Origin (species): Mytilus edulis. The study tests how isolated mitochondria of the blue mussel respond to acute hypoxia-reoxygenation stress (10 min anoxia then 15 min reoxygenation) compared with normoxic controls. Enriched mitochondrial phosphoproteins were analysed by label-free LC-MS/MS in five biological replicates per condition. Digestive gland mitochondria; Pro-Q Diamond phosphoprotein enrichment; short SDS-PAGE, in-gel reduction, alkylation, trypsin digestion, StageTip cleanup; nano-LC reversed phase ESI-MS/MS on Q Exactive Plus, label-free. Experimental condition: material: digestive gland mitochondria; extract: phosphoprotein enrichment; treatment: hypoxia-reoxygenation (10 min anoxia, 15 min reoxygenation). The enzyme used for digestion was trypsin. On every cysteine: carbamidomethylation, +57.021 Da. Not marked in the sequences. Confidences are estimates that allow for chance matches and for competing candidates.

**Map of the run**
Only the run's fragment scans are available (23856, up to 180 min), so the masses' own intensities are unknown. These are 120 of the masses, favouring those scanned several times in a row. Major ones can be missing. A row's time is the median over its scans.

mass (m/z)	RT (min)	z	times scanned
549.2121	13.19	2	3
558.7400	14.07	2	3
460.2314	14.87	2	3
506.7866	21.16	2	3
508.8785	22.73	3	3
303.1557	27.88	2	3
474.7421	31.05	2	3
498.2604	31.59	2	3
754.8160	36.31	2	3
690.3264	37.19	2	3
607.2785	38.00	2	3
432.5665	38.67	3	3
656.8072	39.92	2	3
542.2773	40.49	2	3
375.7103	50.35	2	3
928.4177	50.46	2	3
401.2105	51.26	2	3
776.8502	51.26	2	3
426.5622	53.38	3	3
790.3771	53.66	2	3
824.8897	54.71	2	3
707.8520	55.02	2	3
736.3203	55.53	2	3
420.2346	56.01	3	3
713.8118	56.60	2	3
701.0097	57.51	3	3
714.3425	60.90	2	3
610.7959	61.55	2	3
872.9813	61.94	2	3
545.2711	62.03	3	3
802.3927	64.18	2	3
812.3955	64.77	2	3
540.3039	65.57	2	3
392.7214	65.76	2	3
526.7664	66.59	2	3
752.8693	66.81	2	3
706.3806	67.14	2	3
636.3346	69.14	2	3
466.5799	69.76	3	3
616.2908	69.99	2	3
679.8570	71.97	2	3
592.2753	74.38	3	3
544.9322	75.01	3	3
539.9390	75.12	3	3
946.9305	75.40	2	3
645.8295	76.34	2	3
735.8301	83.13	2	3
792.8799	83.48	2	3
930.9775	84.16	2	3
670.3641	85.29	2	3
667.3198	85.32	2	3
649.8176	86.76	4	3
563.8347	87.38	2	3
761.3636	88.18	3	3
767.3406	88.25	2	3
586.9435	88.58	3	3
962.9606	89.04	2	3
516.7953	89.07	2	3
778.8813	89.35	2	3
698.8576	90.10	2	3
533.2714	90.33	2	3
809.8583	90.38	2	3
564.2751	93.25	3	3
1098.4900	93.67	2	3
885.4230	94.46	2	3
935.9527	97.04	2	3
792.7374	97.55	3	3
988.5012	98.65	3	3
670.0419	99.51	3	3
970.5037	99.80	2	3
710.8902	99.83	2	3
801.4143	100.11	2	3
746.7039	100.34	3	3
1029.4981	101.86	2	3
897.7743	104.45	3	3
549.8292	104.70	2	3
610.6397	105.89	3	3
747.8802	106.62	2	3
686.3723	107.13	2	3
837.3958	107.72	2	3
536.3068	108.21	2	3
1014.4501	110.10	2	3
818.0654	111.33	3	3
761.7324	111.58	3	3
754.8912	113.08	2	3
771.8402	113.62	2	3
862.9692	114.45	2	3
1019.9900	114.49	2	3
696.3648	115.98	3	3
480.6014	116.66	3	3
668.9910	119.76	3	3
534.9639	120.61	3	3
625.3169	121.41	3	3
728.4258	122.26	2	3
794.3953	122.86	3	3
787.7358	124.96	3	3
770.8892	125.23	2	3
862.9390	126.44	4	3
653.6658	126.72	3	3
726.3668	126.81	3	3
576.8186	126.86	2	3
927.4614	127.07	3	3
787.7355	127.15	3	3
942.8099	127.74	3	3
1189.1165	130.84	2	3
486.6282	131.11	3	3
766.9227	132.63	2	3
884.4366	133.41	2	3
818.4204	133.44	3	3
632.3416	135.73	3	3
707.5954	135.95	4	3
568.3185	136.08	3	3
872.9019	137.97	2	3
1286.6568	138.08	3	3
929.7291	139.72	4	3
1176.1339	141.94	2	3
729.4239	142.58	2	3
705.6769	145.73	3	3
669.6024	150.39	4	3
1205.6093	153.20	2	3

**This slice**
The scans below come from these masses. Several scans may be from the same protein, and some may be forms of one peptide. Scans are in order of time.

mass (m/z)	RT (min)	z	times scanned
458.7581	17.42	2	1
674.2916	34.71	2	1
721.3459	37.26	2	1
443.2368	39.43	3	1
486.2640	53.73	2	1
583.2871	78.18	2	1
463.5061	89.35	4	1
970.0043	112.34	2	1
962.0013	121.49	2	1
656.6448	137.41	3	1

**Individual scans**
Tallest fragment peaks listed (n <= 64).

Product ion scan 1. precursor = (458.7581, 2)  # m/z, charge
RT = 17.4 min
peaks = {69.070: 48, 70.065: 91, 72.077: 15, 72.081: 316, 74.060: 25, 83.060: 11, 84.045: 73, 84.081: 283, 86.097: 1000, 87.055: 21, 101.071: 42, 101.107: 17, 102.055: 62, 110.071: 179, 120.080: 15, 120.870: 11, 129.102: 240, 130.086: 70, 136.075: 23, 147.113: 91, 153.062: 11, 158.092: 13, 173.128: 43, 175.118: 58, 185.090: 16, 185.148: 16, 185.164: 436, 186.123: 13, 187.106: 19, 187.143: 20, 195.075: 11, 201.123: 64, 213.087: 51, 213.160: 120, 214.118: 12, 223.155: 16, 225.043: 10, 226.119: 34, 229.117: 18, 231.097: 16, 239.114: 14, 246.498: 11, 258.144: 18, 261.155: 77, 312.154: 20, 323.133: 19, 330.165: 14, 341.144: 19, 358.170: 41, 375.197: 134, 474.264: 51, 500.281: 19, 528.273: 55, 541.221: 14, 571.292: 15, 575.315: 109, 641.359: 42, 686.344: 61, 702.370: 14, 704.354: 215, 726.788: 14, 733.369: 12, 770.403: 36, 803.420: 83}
Shortlist:
- IVETVNNK (prob. 0.99)
From: Protein 4.1 homolog,Cytoskeletal protein 4.1,Band 4.1-like protein 1,Band 4.1-like protein 2,Protein 4.1,Band 4.1-like protein 3 (MEDL_32026, A0A8S3SC82)
Ions assigned: 147.113 = y1, 261.155 = y2, 375.197 = y3, 474.264 = y4, 575.315 = y5, 704.354 = y6, 803.420 = y7, 213.160 = b2, 770.403 = b7, 129.102 = y1-H2O, 130.086 = y1-NH3, 358.170 = y3-NH3, 686.344 = y6-H2O, 185.164 = a2, 173.128 = internal-TV-CO, 186.123 = internal-VN-CO, 201.123 = internal-TV, 213.087 = internal-ET-H2O, 214.118 = internal-VN, 229.117 = internal-VE, 231.097 = internal-ET, 312.154 = internal-VET-H2O, 330.165 = internal-VET, 72.081 = imm(V), 74.060 = imm(T), 84.045 = imm(E-H2O), 84.081 = imm(K-NH3), 86.097 = imm(L/I), 87.055 = imm(N), 101.107 = imm(K), 102.055 = imm(E)

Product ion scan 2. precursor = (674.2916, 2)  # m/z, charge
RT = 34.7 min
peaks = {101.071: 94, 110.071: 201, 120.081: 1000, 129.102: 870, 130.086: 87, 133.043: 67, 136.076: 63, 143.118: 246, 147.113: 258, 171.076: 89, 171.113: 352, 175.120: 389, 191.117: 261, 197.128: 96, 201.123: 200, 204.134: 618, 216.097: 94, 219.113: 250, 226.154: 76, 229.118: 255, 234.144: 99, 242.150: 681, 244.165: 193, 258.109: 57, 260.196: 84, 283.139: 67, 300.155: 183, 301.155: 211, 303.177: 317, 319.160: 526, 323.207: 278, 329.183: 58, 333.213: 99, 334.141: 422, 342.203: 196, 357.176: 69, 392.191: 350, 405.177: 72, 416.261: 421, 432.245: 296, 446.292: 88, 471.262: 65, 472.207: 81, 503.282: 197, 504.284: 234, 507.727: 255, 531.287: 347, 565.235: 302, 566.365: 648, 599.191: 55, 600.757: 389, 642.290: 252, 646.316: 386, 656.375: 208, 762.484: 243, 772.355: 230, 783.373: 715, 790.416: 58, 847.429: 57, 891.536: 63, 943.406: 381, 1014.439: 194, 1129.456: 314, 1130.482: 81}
Shortlist:
- FADACHDDIQR (prob. 0.99)
From: GLG1 (MEDL_68491, A0A8S3VGQ8)
Ions assigned: 175.120 = y1, 303.177 = y2, 416.261 = y3, 531.287 = y4, 646.316 = y5, 783.373 = y6, 392.191 = y6++, 943.406 = y7, 472.207 = y7++, 1014.439 = y8, 507.727 = y8++, 565.235 = y9++, 600.757 = y10++, 219.113 = b2, 334.141 = b3, 405.177 = b4, 191.117 = a2, 201.123 = internal-DI-CO, 229.118 = internal-DI, 242.150 = internal-IQ, 258.109 = internal-ADA, 357.176 = internal-DIQ, 101.071 = imm(Q), 110.071 = imm(H), 120.081 = imm(F), 133.043 = imm(C(cam))

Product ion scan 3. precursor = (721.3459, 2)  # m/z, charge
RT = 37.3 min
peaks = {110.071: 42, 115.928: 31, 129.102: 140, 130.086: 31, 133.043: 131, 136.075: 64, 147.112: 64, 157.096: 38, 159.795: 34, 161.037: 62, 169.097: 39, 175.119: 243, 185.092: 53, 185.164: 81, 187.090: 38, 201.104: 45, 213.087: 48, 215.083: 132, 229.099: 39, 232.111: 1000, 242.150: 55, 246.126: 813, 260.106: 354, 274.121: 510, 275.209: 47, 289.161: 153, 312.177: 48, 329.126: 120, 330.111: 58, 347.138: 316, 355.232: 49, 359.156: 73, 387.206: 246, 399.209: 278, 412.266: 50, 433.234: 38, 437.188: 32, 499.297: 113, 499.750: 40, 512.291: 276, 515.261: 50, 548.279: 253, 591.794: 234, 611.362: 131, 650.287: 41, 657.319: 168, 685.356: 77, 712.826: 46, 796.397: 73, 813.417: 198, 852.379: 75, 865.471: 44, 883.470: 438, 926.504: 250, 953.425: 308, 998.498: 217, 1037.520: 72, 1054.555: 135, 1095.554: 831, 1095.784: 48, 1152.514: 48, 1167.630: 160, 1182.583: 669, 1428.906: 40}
Shortlist:
- CVSPDGSQVISHR (prob. 0.99)
From: Protein 4.1 homolog,Cytoskeletal protein 4.1,Band 4.1-like protein 1,Band 4.1-like protein 2,Protein 4.1,Band 4.1-like protein 3 (MEDL_32026, A0A8S3SC82)
Ions assigned: 175.119 = y1, 312.177 = y2, 399.209 = y3, 512.291 = y4, 611.362 = y5, 883.470 = y8, 998.498 = y9, 499.750 = y9++, 1095.554 = y10, 548.279 = y10++, 1182.583 = y11, 591.794 = y11++, 260.106 = b2, 347.138 = b3, 433.234 = y8-H2O++, 329.126 = b3-H2O, 133.043 = a1, 232.111 = a2, 712.826 = p-NH3++, 157.096 = internal-SP-CO, 185.092 = internal-SP, 213.087 = internal-PD, 110.071 = imm(H)

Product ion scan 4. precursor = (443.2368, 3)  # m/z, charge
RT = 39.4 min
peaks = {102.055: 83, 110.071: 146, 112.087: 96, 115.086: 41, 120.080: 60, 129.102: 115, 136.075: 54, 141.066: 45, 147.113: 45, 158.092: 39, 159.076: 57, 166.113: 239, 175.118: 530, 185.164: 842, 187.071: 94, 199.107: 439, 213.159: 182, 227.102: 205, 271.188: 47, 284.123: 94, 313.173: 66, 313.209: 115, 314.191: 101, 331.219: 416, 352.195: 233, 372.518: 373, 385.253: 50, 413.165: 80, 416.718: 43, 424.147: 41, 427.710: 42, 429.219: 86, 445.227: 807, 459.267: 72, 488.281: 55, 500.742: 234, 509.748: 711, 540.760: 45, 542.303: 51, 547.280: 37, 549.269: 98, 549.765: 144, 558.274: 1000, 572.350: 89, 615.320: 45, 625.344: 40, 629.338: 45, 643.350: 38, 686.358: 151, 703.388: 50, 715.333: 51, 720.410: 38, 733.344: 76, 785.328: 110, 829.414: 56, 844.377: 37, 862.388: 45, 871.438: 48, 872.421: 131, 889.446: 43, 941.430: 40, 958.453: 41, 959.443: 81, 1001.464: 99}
Shortlist:
- VLPEGEGSIDRR (prob. 0.99)
From: Protein 4.1 homolog,Cytoskeletal protein 4.1,Band 4.1-like protein 1,Band 4.1-like protein 2,Protein 4.1,Band 4.1-like protein 3 (MEDL_32026, A0A8S3SC82)
Ions assigned: 175.118 = y1, 331.219 = y2, 166.113 = y2++, 703.388 = y6, 352.195 = y6++, 416.718 = y7++, 889.446 = y8, 445.227 = y8++, 509.748 = y9++, 558.274 = y10++, 372.518 = y10+++, 213.159 = b2, 158.092 = y1-NH3, 313.209 = y2-H2O, 314.191 = y2-NH3, 429.219 = y3-NH3, 542.303 = y4-NH3, 629.338 = y5-NH3, 686.358 = y6-NH3, 871.438 = y8-H2O, 872.421 = y8-NH3, 1001.464 = y9-NH3, 500.742 = y9-H2O++, 549.269 = y10-H2O++, 549.765 = y10-NH3++, 185.164 = a2, 159.076 = internal-EG-CO, 187.071 = internal-EG, 199.107 = internal-PE-CO, 227.102 = internal-PE, 284.123 = internal-PEG, 413.165 = internal-PEGE, 102.055 = imm(E), 112.087 = imm(R-NH3)

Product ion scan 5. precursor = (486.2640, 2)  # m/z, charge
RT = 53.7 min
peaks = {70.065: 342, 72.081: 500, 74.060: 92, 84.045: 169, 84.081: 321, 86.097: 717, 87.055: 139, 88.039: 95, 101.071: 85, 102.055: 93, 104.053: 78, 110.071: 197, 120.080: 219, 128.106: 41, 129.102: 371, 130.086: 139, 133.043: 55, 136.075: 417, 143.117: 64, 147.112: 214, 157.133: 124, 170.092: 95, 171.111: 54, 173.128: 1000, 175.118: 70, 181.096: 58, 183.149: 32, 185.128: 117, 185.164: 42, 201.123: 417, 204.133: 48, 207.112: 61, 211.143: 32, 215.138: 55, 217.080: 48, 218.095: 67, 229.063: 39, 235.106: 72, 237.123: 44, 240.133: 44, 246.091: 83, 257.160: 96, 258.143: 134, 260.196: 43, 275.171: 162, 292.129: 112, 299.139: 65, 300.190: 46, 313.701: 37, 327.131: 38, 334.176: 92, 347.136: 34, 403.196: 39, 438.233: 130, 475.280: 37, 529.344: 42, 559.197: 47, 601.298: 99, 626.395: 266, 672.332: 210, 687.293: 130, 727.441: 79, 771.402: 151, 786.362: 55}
Shortlist:
- SLGYYLQK (prob. 0.95)
From: Fibronectin type-III domain-containing protein (MEDL_15029, A0A8S3R040)
Ions assigned: 147.112 = y1, 275.171 = y2, 771.402 = y6, 201.123 = b2, 258.143 = b3, 129.102 = y1-H2O, 130.086 = y1-NH3, 257.160 = y2-H2O, 240.133 = b3-H2O, 403.196 = b4-H2O, 173.128 = a2, 334.176 = internal-LGY, 84.045 = imm(Q-NH3), 84.081 = imm(K-NH3), 86.097 = imm(L/I), 101.071 = imm(Q), 136.075 = imm(Y)

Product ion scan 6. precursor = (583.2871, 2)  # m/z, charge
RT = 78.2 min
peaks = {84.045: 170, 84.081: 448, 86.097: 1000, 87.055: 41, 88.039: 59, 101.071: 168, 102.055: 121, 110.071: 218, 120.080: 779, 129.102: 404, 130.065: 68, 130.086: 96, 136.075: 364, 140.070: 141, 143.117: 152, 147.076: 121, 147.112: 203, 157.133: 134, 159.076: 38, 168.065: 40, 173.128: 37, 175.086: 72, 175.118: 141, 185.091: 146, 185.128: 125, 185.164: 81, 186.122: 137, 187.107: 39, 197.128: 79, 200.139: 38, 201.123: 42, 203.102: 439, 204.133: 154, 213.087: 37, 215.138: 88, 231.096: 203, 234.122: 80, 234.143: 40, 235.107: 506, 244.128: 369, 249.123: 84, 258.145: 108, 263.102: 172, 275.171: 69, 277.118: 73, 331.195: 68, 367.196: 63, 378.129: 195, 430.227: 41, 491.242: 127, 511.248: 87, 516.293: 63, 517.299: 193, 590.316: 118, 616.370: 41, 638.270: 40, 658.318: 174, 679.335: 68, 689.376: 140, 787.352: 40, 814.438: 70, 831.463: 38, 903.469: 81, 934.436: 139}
Shortlist:
- DFDVVVSEQK (prob. 0.90)
From: Protein 4.1 homolog,Cytoskeletal protein 4.1,Band 4.1-like protein 1,Band 4.1-like protein 2,Protein 4.1,Band 4.1-like protein 3 (MEDL_32026, A0A8S3SC82)
Ions assigned: 147.112 = y1, 275.171 = y2, 491.242 = y4, 590.316 = y5, 689.376 = y6, 903.469 = y8, 263.102 = b2, 378.129 = b3, 129.102 = y1-H2O, 130.086 = y1-NH3, 258.145 = y2-NH3, 88.039 = a1, 235.107 = a2, 84.045 = imm(E-H2O), 84.081 = imm(K-NH3), 101.071 = imm(Q), 102.055 = imm(E), 120.080 = imm(F)

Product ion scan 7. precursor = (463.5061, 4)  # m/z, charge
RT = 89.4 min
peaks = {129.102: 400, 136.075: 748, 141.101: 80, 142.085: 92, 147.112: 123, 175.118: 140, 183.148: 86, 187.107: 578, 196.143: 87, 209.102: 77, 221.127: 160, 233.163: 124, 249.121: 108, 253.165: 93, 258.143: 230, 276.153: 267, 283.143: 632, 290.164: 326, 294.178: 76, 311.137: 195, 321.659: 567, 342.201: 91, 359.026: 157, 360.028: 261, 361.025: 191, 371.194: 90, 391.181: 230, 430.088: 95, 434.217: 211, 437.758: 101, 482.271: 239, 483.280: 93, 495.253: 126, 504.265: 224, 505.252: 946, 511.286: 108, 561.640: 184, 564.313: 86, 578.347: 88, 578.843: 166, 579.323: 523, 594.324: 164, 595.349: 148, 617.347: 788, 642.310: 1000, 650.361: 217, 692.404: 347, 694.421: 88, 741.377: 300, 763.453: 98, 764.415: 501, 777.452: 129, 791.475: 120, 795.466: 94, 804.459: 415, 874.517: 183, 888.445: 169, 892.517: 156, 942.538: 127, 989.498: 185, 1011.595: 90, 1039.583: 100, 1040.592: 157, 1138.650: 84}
Shortlist:
- APIRPDIVTFVHAQMR (prob. 0.99)
From: RP-L4e (MEDL_41054, A0A8S3T394)
Ions assigned: 175.118 = y1, 434.217 = y3, 505.252 = y4, 642.310 = y5, 321.659 = y5++, 741.377 = y6, 371.194 = y6++, 888.445 = y7, 989.498 = y8, 495.253 = y8++, 561.640 = y14+++, 650.361 = b6, 764.415 = b14-H2O++, 141.101 = a2, 482.271 = internal-IRPD, 579.323 = internal-PIRPD, 692.404 = internal-PIRPDI

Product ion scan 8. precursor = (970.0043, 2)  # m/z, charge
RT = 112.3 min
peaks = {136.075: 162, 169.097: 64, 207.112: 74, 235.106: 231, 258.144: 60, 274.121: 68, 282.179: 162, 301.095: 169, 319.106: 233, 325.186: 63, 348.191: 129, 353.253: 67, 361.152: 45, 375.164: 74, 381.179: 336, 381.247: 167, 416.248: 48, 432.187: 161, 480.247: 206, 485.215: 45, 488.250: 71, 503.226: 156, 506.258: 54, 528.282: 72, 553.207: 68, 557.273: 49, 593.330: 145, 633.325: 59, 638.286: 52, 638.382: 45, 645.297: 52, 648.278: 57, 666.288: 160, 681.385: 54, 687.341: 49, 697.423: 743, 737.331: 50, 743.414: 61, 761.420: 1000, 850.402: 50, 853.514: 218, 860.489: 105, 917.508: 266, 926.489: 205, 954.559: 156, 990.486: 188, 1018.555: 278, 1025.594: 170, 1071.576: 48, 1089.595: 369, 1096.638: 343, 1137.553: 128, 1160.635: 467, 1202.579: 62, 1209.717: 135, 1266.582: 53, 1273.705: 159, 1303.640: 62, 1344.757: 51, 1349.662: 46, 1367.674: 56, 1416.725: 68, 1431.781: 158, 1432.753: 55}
Shortlist:
- YAICSAIAATGVPALVM[Oxidation]SK (prob. 0.99)
From: RP-L4e (MEDL_41054, A0A8S3T394)
Ions assigned: 381.179 = y3, 480.247 = y4, 593.330 = y5, 761.420 = y7, 860.489 = y8, 917.508 = y9, 1018.555 = y10, 1089.595 = y11, 1160.635 = y12, 1273.705 = y13, 1344.757 = y14, 1431.781 = y15, 235.106 = b2, 348.191 = b3, 666.288 = b6, 850.402 = b8, 416.248 = y4-CH4SO, 697.423 = y7-CH4SO, 743.414 = y7-H2O, 853.514 = y9-CH4SO, 954.559 = y10-CH4SO, 1025.594 = y11-CH4SO, 1071.576 = y11-H2O, 1096.638 = y12-CH4SO, 1209.717 = y13-CH4SO, 648.278 = b6-H2O, 207.112 = a2, 169.097 = internal-PA, 258.144 = internal-TGV, 274.121 = internal-IC, 282.179 = internal-PAL, 301.095 = internal-CSA-H2O, 319.106 = internal-CSA, 325.186 = internal-GVPA, 361.152 = internal-ICS, 381.247 = internal-VPAL, 432.187 = internal-AICS, 528.282 = internal-PALVM[Oxidation], 136.075 = imm(Y)

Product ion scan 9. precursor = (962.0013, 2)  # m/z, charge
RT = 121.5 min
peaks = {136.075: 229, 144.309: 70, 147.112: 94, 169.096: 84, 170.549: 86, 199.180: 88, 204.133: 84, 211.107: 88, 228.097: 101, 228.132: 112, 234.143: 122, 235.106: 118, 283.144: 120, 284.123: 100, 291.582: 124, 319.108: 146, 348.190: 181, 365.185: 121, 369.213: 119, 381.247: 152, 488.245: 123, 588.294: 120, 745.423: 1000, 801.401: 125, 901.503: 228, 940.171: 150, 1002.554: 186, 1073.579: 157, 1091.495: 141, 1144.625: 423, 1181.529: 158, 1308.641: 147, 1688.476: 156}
Against scan 8, the neutral mass is about 16.01 Da lighter. Shared peaks include scan 8's b2 and b3. Moved by the same mass: that scan's y7 to 745.423, y9 to 901.503, y10 to 1002.554, y11 to 1073.579, y12 to 1144.625.
Shortlist:
- YAICSAIAATGVPALVMSK (prob. 0.90)
From: RP-L4e (MEDL_41054, A0A8S3T394)
Ions assigned: 147.112 = y1, 234.143 = y2, 365.185 = y3, 745.423 = y7, 901.503 = y9, 1002.554 = y10, 1073.579 = y11, 1144.625 = y12, 235.106 = b2, 348.190 = b3, 169.096 = internal-PA, 381.247 = internal-VPAL, 136.075 = imm(Y)

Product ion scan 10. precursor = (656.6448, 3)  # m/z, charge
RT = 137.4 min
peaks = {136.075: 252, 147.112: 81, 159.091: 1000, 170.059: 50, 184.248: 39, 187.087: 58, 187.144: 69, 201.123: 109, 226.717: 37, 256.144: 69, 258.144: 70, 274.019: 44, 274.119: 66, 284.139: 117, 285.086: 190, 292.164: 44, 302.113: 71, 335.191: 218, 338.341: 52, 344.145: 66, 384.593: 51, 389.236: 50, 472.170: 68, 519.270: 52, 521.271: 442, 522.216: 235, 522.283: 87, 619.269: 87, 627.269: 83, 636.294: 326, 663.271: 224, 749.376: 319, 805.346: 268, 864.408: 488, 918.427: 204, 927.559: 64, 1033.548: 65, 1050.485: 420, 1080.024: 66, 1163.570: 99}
Shortlist:
- YKDDPWLWDLDWSTK (prob. 0.99)
From: POLG (MEDL_34641, A0A8S3SLJ1)
Ions assigned: 147.112 = y1, 335.191 = y3, 521.271 = y4, 636.294 = y5, 749.376 = y6, 864.408 = y7, 1050.485 = y8, 1163.570 = y9, 292.164 = b2, 522.216 = b4, 619.269 = b5, 805.346 = b6, 918.427 = b7, 256.144 = internal-PW-CO, 274.119 = internal-WS, 284.139 = internal-PW, 302.113 = internal-WD, 344.145 = internal-DLD, 136.075 = imm(Y), 159.091 = imm(W)

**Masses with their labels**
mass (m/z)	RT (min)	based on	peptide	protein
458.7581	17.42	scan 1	IVETVNNK	Protein 4.1 homolog,Cytoskeletal protein 4.1,Band 4.1-like protein 1,Band 4.1-like protein 2,Protein 4.1,Band 4.1-like protein 3 (A0A8S3SC82)
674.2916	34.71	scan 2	FADACHDDIQR	GLG1 (A0A8S3VGQ8)
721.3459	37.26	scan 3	CVSPDGSQVISHR	Protein 4.1 homolog,Cytoskeletal protein 4.1,Band 4.1-like protein 1,Band 4.1-like protein 2,Protein 4.1,Band 4.1-like protein 3 (A0A8S3SC82)
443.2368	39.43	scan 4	VLPEGEGSIDRR	Protein 4.1 homolog,Cytoskeletal protein 4.1,Band 4.1-like protein 1,Band 4.1-like protein 2,Protein 4.1,Band 4.1-like protein 3 (A0A8S3SC82)
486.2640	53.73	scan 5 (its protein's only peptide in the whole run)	SLGYYLQK	Fibronectin type-III domain-containing protein (A0A8S3R040) (rests on one peptide)
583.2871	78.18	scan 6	DFDVVVSEQK	Protein 4.1 homolog,Cytoskeletal protein 4.1,Band 4.1-like protein 1,Band 4.1-like protein 2,Protein 4.1,Band 4.1-like protein 3 (A0A8S3SC82)
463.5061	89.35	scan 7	APIRPDIVTFVHAQMR	RP-L4e (A0A8S3T394)
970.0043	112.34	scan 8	YAICSAIAATGVPALVM[Oxidation]SK	RP-L4e (A0A8S3T394)
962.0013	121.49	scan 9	YAICSAIAATGVPALVMSK	RP-L4e (A0A8S3T394)
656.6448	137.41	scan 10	YKDDPWLWDLDWSTK	POLG (A0A8S3SLJ1)

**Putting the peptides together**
- Scans 1, 3, 4 and 6: 4 peptides of Protein 4.1 homolog,Cytoskeletal protein 4.1,Band 4.1-like protein 1,Band 4.1-like protein 2,Protein 4.1,Band 4.1-like protein 3 (MEDL_32026, A0A8S3SC82). These scans cover residues 830-837, 1126-1148 and 1626-1637 of its 1837 residues.
- Scans 7, 8 and 9: 2 peptides of RP-L4e (MEDL_41054, A0A8S3T394). These scans cover residues 39-54 and 131-149 of its 394 residues.